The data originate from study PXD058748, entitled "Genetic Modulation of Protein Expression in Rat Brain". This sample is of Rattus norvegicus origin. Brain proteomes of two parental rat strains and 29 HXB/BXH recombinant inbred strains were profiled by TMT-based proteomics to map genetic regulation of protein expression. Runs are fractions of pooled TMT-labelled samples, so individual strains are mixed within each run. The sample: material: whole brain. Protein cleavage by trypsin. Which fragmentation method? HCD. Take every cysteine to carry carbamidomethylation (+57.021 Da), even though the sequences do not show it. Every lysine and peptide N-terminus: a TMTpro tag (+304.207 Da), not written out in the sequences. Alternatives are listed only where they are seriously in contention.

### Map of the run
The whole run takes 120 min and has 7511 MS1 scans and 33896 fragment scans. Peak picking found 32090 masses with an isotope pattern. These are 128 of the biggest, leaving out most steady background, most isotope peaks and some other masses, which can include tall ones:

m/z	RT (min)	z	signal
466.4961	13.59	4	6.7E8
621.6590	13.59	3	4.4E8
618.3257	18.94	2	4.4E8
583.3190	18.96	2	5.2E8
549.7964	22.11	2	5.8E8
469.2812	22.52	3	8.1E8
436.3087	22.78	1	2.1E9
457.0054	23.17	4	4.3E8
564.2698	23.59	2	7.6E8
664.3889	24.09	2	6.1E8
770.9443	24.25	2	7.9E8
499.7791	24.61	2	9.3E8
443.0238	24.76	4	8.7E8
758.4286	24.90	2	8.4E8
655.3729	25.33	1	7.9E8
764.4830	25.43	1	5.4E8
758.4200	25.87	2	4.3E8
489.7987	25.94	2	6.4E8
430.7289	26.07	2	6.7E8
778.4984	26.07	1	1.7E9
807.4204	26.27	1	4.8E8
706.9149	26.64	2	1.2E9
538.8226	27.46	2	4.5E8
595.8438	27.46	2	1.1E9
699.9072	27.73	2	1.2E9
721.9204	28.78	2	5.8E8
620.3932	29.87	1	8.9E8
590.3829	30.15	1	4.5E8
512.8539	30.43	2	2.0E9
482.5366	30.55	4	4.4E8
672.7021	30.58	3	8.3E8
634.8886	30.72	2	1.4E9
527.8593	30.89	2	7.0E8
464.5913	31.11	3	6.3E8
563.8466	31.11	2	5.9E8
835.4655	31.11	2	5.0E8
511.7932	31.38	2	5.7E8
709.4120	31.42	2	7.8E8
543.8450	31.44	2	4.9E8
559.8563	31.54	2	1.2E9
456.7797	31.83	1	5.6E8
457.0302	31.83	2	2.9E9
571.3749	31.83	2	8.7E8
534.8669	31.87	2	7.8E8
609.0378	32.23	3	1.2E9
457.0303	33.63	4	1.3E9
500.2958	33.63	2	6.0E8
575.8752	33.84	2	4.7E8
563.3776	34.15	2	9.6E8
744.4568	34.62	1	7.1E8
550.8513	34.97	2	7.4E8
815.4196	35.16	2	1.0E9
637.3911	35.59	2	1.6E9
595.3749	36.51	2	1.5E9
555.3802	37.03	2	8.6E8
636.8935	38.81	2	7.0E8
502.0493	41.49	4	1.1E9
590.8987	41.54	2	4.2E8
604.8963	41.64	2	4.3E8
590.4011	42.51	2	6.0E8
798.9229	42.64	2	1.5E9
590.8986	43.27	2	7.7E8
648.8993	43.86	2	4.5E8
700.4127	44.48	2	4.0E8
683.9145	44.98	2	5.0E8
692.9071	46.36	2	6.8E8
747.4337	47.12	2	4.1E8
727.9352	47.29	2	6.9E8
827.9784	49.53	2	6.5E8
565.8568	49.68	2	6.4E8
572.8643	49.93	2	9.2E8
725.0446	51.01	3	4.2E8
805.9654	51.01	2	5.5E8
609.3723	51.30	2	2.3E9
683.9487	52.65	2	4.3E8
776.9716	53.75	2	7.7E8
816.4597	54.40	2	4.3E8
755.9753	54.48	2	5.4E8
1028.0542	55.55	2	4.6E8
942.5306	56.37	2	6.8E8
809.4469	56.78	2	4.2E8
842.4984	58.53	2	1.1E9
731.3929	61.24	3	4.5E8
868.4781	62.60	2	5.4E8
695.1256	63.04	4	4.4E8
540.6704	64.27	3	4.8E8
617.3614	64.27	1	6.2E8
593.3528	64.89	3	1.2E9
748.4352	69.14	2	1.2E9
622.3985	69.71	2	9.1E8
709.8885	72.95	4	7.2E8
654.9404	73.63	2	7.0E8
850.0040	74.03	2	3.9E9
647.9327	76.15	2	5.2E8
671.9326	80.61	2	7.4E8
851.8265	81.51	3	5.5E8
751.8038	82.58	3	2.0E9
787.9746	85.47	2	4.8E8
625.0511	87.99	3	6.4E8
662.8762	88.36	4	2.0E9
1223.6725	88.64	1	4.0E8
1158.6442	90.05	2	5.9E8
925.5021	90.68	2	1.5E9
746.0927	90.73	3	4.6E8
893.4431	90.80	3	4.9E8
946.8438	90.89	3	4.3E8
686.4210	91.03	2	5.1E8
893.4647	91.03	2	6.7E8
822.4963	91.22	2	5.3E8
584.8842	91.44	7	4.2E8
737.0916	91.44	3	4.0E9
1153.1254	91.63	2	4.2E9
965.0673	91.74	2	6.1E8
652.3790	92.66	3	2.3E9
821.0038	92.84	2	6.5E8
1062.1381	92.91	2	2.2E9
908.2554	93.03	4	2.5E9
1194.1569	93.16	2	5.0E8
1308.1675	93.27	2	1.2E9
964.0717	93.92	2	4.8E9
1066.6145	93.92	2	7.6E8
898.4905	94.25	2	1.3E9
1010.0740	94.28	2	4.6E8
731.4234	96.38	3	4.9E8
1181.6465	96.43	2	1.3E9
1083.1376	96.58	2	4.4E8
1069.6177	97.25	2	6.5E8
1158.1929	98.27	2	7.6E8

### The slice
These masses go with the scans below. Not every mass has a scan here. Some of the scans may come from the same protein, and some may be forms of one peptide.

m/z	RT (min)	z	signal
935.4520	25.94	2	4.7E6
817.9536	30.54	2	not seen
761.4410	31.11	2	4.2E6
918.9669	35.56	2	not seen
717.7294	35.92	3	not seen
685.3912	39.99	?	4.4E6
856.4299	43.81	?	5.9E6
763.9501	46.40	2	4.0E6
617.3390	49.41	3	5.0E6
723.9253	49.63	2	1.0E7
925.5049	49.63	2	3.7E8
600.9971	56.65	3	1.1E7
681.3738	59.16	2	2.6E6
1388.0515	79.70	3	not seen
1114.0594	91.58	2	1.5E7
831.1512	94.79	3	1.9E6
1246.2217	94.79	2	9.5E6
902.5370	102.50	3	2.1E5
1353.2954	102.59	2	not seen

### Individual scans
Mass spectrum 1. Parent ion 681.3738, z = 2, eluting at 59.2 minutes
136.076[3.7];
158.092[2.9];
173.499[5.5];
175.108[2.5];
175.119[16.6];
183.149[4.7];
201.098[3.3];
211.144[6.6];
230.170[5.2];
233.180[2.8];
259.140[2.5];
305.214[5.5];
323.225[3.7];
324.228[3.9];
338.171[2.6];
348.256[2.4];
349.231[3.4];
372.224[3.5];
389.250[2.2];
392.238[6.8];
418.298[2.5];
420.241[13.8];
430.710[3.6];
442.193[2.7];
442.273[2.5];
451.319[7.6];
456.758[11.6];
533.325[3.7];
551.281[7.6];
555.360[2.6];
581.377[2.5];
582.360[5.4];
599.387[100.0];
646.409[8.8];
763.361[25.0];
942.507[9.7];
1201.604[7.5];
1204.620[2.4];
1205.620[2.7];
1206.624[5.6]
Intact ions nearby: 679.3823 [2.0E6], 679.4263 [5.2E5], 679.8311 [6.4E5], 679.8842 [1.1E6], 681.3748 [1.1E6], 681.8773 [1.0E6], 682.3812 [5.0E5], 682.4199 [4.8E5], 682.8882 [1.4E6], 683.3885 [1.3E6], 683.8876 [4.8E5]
Peaks accounted for:
175.119 y1 +R
389.250 y3 +LT
599.387 y5 +PL
942.507 y8 +MPD
420.241 b1 +D
551.281 b2 +M
763.361 b4 +PD
158.092 y1-NH3
259.140 y2-NH3
372.224 y3-NH3
581.377 y5-H2O
582.360 y5-NH3
183.149 int PL-CO
211.144 int PL
324.228 int PLL
305.214 tag ion
Sequence: DMPDPLLTR (prob. 0.99)
From: Rho GTPase activating protein 6 (Arhgap6, A0A8I6AAE4)

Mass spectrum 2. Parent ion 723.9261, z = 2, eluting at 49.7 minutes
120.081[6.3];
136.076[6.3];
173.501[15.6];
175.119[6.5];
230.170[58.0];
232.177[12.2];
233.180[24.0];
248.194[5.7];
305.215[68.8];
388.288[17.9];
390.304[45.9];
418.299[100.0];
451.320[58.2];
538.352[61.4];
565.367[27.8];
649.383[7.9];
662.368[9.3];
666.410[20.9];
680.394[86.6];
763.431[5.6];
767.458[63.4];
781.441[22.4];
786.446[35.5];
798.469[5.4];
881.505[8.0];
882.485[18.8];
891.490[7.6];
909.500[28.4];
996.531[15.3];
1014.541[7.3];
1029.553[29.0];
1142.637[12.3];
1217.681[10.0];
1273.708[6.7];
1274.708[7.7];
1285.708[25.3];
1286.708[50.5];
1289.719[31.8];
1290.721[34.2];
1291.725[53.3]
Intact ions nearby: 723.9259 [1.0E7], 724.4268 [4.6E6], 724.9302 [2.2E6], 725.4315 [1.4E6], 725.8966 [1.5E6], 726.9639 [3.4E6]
Peaks accounted for:
451.320 y1 +K
538.352 y2 +S
666.410 y3 +Q
767.458 y4 +T
882.485 y5 +D
1029.553 y6 +F
418.299 b1 +L
565.367 b2 +F
680.394 b3 +D
781.441 b4 +T
909.500 b5 +Q
996.531 b6 +S
649.383 y3-NH3
763.431 b4-H2O
891.490 b5-H2O
390.304 a1
881.505 a5
120.081 immonium F
305.215 tag ion
Sequence: LFDTQSK (prob. 0.90)
From: WD repeat domain phosphoinositide-interacting protein 4 (Wdr45, A6KP86)

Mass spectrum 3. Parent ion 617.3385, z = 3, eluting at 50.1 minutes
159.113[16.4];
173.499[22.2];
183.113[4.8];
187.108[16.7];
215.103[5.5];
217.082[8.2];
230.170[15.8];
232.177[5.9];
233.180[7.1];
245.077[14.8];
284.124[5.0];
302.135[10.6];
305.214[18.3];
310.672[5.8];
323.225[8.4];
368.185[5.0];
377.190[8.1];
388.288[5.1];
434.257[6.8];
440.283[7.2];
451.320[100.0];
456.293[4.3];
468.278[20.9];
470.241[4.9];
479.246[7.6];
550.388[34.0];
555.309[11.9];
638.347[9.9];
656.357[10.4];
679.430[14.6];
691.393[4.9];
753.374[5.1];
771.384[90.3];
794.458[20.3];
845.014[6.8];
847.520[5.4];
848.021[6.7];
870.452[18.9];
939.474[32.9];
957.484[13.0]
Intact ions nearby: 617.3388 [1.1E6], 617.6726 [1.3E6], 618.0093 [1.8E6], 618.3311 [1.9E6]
Peaks accounted for:
451.320 y1 +K
550.388 y2 +V
679.430 y3 +E
794.458 y4 +D
468.278 b1 +Y
555.309 b2 +S
656.357 b3 +T
771.384 b4 +D
870.452 b5 +V
957.484 b6 +S
638.347 b3-H2O
753.374 b4-H2O
939.474 b6-H2O
440.283 a1
159.113 int VS-CO
187.108 int VS
215.103 int DV
217.082 int TD
245.077 int DE
284.124 int DVS-H2O
302.135 int DVS
305.214 tag ion
Sequence: YSTDVSVDEVK (prob. 0.99)
From: Glutamate dehydrogenase 1, mitochondrial (Glud1, P10860)

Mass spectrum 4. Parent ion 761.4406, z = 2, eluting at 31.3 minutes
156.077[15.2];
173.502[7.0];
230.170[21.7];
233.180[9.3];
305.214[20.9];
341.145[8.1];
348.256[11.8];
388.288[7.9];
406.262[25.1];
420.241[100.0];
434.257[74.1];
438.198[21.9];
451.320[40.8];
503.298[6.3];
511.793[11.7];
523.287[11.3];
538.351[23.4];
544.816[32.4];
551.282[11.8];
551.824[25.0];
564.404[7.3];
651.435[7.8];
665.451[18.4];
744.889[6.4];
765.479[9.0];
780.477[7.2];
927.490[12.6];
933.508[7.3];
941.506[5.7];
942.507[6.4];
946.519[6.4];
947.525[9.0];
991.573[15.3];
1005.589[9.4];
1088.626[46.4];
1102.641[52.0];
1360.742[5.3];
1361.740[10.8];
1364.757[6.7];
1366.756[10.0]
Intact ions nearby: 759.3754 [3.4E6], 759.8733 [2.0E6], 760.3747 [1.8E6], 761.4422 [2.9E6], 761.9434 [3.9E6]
Peaks accounted for:
451.320 y1 +K
564.404 y2 +L
665.451 y3 +T
780.477 y4 +D
1005.589 y6 +PQ
503.298 y6 2+
1102.641 y7 +P
551.824 y7 2+
420.241 b1 +D
341.145 int PQD
438.198 int PPQD
305.214 tag ion
Sequence: DPPQDTLK (prob. 0.99)
From: Molybdopterin synthase catalytic subunit (Mocs2, Q6AY59)

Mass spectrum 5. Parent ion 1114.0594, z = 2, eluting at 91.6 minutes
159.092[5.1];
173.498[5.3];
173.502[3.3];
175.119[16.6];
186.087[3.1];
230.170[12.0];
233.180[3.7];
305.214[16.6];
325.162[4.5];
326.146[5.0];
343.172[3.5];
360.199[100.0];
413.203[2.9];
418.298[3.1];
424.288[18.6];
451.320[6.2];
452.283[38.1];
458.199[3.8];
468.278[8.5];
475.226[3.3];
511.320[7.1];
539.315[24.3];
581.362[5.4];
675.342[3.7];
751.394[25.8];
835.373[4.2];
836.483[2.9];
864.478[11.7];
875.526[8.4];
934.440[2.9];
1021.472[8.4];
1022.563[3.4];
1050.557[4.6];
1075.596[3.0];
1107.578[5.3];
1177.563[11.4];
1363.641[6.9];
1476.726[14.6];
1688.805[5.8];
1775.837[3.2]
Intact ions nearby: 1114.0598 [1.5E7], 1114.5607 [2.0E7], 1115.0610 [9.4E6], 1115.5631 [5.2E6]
Peaks accounted for:
175.119 y1 +R
360.199 y3 +GQ
475.226 y4 +D
675.342 y6 +TV
835.373 y7 +C
934.440 y8 +V
1021.472 y9 +S
1177.563 y11 +GV
1363.641 y12 +W
1476.726 y13 +L
1688.805 y15 +PD
1775.837 y16 +S
452.283 b1 +F
539.315 b2 +S
751.394 b4 +PD
864.478 b5 +L
1050.557 b6 +W
1107.578 b7 +G
343.172 y3-NH3
458.199 y4-NH3
424.288 a1
511.320 a2
836.483 a5
1022.563 a6
186.087 int GQ
413.203 int SPDL
159.092 immonium W
305.214 tag ion
Sequence: FSPDLWGVSVCTVDGQR (prob. 0.99)
From: Glutaminase kidney isoform, mitochondrial (Gls, P13264)

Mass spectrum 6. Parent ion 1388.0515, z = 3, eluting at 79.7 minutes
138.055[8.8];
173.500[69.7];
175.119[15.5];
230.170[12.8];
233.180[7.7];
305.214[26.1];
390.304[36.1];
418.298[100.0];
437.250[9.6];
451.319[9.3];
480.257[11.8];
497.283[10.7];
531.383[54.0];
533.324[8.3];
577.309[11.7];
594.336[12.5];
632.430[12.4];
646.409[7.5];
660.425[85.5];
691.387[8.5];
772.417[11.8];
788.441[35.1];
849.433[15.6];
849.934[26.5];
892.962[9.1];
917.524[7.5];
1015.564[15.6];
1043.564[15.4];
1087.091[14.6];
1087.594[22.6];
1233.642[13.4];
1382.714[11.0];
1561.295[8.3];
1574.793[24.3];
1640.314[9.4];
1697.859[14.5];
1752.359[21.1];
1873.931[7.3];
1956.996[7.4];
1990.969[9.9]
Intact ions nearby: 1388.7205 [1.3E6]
Peaks accounted for:
175.119 y1 +R
497.283 y4 +PPQ
594.336 y5 +P
691.387 y6 +P
788.441 y7 +P
1043.564 y10 +PSA
1697.859 y17
849.433 y17 2+
418.298 b1 +L
531.383 b2 +L
660.425 b3 +E
1015.564 b6 +PEE
1087.091 b17 2+
480.257 y4-NH3
577.309 y5-NH3
390.304 a1
632.430 a3
305.214 tag ion
849.934 y17 2+ isotope
1087.594 b17 2+ isotope
Sequence: LLEPEEPGLSRPPLPQDYEPPSQSSAPSAPPPPPQR (prob. 0.90)
From: Afadin (Afdn, O35889)

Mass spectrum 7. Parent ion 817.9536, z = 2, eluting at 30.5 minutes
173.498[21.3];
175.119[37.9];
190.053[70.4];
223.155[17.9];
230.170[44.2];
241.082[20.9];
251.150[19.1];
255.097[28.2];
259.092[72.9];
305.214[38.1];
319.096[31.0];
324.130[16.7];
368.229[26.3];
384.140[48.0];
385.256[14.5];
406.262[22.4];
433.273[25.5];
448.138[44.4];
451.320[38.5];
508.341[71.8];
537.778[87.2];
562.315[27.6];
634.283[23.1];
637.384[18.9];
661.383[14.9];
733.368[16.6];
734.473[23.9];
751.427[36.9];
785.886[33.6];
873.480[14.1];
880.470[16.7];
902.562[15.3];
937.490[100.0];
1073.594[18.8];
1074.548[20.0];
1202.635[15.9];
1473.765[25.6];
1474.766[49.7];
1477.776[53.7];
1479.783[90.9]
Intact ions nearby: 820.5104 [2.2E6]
Peaks accounted for:
175.119 y1 +R
385.256 y3 +PI
873.480 y9
1073.594 y11 +VT
1202.635 y12 +E
433.273 b1 +Q
562.315 b2 +E
661.383 b3 +V
368.229 y3-NH3
305.214 tag ion
Sequence: QEVTGSSAVSPIR (prob. 0.90)
From: Connector enhancer of kinase suppressor of ras 2 (Cnksr2, Q9Z1T4)

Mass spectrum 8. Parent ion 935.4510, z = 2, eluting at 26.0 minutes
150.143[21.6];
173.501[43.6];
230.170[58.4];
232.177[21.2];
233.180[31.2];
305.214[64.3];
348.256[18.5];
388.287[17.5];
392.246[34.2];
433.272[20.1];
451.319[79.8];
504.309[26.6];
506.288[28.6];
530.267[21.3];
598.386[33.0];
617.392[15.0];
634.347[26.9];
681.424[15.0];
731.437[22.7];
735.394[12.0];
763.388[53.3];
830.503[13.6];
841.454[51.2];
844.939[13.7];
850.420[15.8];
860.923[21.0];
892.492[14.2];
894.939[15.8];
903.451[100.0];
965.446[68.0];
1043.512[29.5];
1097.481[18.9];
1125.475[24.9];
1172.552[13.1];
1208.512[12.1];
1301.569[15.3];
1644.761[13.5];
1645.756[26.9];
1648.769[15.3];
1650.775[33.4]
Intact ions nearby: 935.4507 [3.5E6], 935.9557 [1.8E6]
Peaks accounted for:
451.319 y1 +K
598.386 y2 +F
392.246 b1 +S
506.288 b2 +N
634.347 b3 +Q
763.388 b4 +E
850.420 b5 +S
965.446 b6 +D
1125.475 b7 +C
681.424 y3-CH4SO
841.454 y4-CH4SO
1043.512 y6-CH4SO
1172.552 y7-CH4SO
1208.512 b8-CH4SO
735.394 a4
1097.481 a7
903.451 precursor-CH4SO 2+
305.214 tag ion
Sequence: SNQESDCM[+15.9949]FK (prob. 0.99)
From: Glycerol-3-phosphate phosphatase (Pgp, D3ZDK7)

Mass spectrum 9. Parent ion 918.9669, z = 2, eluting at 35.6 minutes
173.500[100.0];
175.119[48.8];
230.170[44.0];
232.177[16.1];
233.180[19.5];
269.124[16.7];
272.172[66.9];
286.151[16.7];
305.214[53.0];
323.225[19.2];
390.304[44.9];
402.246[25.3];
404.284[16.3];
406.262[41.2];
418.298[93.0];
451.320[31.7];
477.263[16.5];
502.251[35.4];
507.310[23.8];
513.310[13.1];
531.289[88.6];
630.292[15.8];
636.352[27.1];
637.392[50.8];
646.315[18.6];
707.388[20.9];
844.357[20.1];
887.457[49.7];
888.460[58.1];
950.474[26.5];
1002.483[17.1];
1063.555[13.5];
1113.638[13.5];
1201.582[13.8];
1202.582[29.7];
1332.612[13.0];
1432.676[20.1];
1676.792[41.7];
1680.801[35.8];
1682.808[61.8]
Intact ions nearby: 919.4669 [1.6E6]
Peaks accounted for:
175.119 y1 +R
402.246 y3 +VQ
531.289 y4 +E
646.315 y5 +D
887.457 y7 +LQ
1002.483 y8 +D
1201.582 y10 +AQ
406.262 b1 +T
507.310 b2 +T
636.352 b3 +E
707.388 b4 +A
950.474 b6 +QD
1063.555 b7 +L
286.151 y2-NH3
305.214 tag ion
Sequence: TTEAQDLQDEVQR (prob. 0.99)
From: Epidermal growth factor receptor substrate 15 (Eps15, A7BFV9)

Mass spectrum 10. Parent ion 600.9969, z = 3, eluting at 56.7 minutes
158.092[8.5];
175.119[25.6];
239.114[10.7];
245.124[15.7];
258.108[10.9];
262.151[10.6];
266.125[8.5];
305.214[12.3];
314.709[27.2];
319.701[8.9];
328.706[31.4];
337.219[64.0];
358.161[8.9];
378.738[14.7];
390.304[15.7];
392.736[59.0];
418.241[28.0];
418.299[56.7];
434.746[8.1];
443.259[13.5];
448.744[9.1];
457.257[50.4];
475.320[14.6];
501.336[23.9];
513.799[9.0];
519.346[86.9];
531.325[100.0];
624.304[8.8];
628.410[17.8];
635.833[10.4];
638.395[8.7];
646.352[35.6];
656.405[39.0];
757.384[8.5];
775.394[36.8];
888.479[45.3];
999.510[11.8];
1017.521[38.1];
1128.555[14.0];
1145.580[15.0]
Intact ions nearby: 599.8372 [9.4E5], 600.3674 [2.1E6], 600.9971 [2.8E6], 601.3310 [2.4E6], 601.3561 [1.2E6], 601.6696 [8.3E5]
Peaks accounted for:
175.119 y1 +R
262.151 y2 +S
418.241 y4 +GV
531.325 y5 +L
646.352 y6 +D
775.394 y7 +E
888.479 y8 +L
1017.521 y9 +E
1145.580 y10 +Q
418.299 b1 +I
519.346 b2 +T
656.405 b3 +H
328.706 b3 2+
392.736 b4 2+ +Q
457.257 b5 2+ +E
513.799 b6 2+ +L
635.833 b8 2+ +ED
158.092 y1-NH3
245.124 y2-NH3
757.384 y7-H2O
999.510 y9-H2O
1128.555 y10-NH3
501.336 b2-H2O
638.395 b3-H2O
319.701 b3-H2O 2+
448.744 b5-NH3 2+
390.304 a1
628.410 a3
239.114 int TH
258.108 int QE
266.125 int HQ
358.161 int LED
305.214 tag ion
Sequence: ITHQELEDLGVSR (prob. 0.99)
From: Connector enhancer of kinase suppressor of ras 2 (Cnksr2, Q9Z1T4)

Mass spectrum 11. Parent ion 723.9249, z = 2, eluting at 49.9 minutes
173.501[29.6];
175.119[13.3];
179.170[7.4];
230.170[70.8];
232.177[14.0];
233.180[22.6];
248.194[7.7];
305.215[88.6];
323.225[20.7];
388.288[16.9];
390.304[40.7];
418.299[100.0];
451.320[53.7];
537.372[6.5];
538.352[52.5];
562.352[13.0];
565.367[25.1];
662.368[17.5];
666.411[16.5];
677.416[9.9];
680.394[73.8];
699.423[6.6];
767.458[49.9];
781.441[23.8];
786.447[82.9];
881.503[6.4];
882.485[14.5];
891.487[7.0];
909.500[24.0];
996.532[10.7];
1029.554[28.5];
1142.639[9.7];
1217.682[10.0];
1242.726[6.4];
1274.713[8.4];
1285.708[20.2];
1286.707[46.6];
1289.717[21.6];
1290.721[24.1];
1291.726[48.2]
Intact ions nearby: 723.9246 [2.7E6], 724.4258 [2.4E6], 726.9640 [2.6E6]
The same precursor as scan 2 and at about the same time. Recurring here: that scan's b5, b6, y1, y2, y3, y4, y5 and y6.
Peaks accounted for:
451.320 y1 +K
538.352 y2 +S
666.411 y3 +Q
767.458 y4 +T
882.485 y5 +D
1029.554 y6 +F
418.299 b1 +L
565.367 b2 +F
680.394 b3 +D
781.441 b4 +T
909.500 b5 +Q
996.532 b6 +S
891.487 b5-H2O
390.304 a1
537.372 a2
881.503 a5
305.215 tag ion
Sequence: LFDTQSK (prob. 0.95)
From: WD repeat domain phosphoinositide-interacting protein 4 (Wdr45, A6KP86)

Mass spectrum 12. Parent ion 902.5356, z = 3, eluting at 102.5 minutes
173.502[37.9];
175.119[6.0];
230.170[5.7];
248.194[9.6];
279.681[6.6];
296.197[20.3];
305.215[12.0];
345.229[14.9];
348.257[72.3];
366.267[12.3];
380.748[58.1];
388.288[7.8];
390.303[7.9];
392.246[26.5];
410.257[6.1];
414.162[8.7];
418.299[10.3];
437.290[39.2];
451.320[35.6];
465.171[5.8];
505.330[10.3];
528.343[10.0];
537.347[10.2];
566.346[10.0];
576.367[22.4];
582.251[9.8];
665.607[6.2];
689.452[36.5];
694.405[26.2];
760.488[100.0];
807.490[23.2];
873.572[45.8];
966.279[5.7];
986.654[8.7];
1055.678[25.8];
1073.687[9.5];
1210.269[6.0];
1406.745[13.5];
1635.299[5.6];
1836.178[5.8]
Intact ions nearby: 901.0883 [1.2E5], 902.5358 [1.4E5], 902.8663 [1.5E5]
Peaks accounted for:
451.320 y1 +K
566.346 y2 +D
694.405 y3 +Q
807.490 y4 +I
1406.745 y10
418.299 b1 +L
505.330 b2 +S
576.367 b3 +A
689.452 b4 +L
760.488 b5 +A
873.572 b6 +L
986.654 b7 +L
1073.687 b8 +S
1055.678 b8-H2O
390.303 a1
414.162 int PSDN
305.215 tag ion
Sequence: LSALALLSLLPSDNSVIQDK (prob. 0.99)
From: Importin N-terminal domain-containing protein (Ipo11, A0ABK0LEZ4)

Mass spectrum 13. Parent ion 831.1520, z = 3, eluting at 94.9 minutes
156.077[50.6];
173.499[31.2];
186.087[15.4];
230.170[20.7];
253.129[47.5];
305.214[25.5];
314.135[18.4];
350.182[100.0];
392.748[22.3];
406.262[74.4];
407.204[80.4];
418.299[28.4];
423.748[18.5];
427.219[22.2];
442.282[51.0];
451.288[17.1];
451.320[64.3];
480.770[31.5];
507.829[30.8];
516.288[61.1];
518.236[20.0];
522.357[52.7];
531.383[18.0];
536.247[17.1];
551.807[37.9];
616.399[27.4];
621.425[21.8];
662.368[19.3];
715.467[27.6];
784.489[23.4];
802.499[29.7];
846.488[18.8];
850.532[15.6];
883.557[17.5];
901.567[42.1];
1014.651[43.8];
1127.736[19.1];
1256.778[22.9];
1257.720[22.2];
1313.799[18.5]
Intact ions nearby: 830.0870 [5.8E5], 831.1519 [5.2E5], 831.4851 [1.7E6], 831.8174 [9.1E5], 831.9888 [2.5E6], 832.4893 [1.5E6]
Peaks accounted for:
451.320 y1 +K
522.357 y2 +A
621.425 y3 +V
850.532 y5 +TQ
418.299 b1 +L
662.368 b3 +ED
846.488 b5 +IA
305.214 tag ion
Sequence: LEDIANAALAANAVTQVAK (prob. 0.90)
From: Sec1 family domain-containing protein 1 (Scfd1, Q62991)

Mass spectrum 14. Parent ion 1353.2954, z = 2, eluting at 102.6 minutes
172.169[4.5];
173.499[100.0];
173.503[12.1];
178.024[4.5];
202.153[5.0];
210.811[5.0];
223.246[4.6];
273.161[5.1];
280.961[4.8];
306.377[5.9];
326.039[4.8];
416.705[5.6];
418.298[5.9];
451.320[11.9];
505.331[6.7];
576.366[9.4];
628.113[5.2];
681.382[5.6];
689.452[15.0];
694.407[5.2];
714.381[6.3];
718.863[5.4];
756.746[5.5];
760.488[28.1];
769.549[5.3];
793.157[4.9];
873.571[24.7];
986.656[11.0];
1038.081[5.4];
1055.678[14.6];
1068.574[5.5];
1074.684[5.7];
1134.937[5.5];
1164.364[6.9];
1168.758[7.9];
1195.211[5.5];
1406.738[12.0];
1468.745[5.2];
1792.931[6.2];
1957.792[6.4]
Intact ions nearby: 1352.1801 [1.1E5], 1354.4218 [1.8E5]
The same neutral mass as scan 12, in a different charge state and at about the same time. The peaks in common include scan 12's b3, b4, b5, b6, b7, y1, y3 and y10.
Peaks accounted for:
451.320 y1 +K
694.407 y3 +QD
1406.738 y10
418.298 b1 +L
505.331 b2 +S
576.366 b3 +A
689.452 b4 +L
760.488 b5 +A
873.571 b6 +L
986.656 b7 +L
1055.678 b8-H2O
1168.758 b9-H2O
Sequence: LSALALLSLLPSDNSVIQDK (prob. 0.99)
From: Importin N-terminal domain-containing protein (Ipo11, A0ABK0LEZ4)

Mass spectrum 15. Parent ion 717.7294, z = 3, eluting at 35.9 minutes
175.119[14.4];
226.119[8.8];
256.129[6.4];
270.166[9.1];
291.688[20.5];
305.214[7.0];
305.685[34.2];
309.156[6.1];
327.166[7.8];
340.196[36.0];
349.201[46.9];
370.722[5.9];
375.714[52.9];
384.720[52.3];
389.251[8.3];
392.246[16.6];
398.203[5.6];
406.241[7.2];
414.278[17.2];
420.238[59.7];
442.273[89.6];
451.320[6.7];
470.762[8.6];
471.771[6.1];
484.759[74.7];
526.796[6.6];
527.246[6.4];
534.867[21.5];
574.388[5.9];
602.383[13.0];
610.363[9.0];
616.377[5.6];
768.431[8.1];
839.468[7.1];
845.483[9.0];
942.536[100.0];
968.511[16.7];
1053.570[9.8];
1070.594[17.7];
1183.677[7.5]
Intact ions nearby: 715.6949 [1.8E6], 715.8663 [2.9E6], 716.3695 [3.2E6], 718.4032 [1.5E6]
Peaks accounted for:
175.119 y1 +R
389.251 y3 +TL
616.377 y5 +QV
845.483 y7 +QT
942.536 y8 +P
471.771 y8 2+
1070.594 y9 +Q
1183.677 y10 +I
442.273 b1 +H
270.166 b2 2+ +P
610.363 b3 +A
305.685 b3 2+
349.201 b4 2+ +S
768.431 b5 +A
384.720 b5 2+
839.468 b6 +A
420.238 b6 2+
968.511 b7 +E
484.759 b7 2+
1053.570 y9-NH3
526.796 y9-H2O 2+
340.196 b4-H2O 2+
375.714 b5-H2O 2+
414.278 a1
226.119 int QP
256.129 int PAS
309.156 int PQT-H2O
327.166 int PQT
398.203 int PASAA
527.246 int PASAAE
305.214 tag ion
Sequence: HPASAAEIQPQTQVTLR (prob. 0.99)
From: Inactive tyrosine-protein kinase 7 (Ptk7, A0A8I6ALM9)

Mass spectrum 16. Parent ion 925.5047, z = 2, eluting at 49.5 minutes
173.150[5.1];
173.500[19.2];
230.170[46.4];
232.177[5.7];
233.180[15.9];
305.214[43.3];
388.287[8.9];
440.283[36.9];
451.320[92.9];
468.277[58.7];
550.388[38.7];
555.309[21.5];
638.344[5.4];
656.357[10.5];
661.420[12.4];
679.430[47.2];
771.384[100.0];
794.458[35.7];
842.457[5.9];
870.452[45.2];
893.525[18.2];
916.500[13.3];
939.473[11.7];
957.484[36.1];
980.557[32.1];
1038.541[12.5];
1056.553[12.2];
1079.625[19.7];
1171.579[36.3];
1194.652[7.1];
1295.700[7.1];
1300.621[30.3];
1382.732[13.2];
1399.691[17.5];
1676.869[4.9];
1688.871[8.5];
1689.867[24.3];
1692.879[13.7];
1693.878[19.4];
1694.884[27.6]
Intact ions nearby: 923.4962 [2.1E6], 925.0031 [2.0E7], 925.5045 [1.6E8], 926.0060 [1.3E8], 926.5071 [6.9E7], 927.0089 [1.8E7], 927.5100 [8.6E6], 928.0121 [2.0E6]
The same neutral mass as scan 3, in a different charge state. Shared peaks include that scan's b3, b4, b5, b6, y1, y2, y3 and y4.
Peaks accounted for:
451.320 y1 +K
550.388 y2 +V
679.430 y3 +E
794.458 y4 +D
893.525 y5 +V
980.557 y6 +S
1079.625 y7 +V
1194.652 y8 +D
1295.700 y9 +T
1382.732 y10 +S
468.277 b1 +Y
555.309 b2 +S
656.357 b3 +T
771.384 b4 +D
870.452 b5 +V
957.484 b6 +S
1056.553 b7 +V
1171.579 b8 +D
1300.621 b9 +E
1399.691 b10 +V
661.420 y3-H2O
638.344 b3-H2O
939.473 b6-H2O
1038.541 b7-H2O
440.283 a1
842.457 a5
916.500 precursor-H2O 2+
305.214 tag ion
Sequence: YSTDVSVDEVK (prob. 0.99)
From: Glutamate dehydrogenase 1, mitochondrial (Glud1, P10860)

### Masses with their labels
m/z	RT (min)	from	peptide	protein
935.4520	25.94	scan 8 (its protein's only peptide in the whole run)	SNQESDCM[+15.9949]FK	Pgp (rests on one peptide)
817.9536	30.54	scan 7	QEVTGSSAVSPIR	Cnksr2
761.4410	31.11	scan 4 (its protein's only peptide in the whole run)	DPPQDTLK	Mocs2 (rests on one peptide)
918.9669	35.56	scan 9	TTEAQDLQDEVQR	Eps15
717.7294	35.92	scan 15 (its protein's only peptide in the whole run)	HPASAAEIQPQTQVTLR	Ptk7 (rests on one peptide)
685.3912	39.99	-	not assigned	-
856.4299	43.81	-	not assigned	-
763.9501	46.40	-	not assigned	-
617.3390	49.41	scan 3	YSTDVSVDEVK	Glud1
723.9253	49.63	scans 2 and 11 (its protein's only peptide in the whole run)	LFDTQSK	Wdr45 (rests on one peptide)
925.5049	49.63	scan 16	YSTDVSVDEVK	Glud1
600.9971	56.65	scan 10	ITHQELEDLGVSR	Cnksr2
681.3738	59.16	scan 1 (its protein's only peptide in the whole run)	DMPDPLLTR	Arhgap6 (rests on one peptide)
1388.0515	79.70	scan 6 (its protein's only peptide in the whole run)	LLEPEEPGLSRPPLPQDYEPPSQSSAPSAPPPPPQR	Afdn (rests on one peptide)
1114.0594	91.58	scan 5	FSPDLWGVSVCTVDGQR	Gls
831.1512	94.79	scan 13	LEDIANAALAANAVTQVAK	Scfd1
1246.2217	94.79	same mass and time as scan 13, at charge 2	LEDIANAALAANAVTQVAK	Scfd1
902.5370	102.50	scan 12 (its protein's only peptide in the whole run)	LSALALLSLLPSDNSVIQDK	Ipo11 (rests on one peptide)
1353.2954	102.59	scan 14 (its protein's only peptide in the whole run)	LSALALLSLLPSDNSVIQDK	Ipo11 (rests on one peptide)

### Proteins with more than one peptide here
- Scans 7 and 10: 2 peptides of Connector enhancer of kinase suppressor of ras 2 (Cnksr2, Q9Z1T4). These scans cover residues 47-59 and 747-759 of its 1032 residues.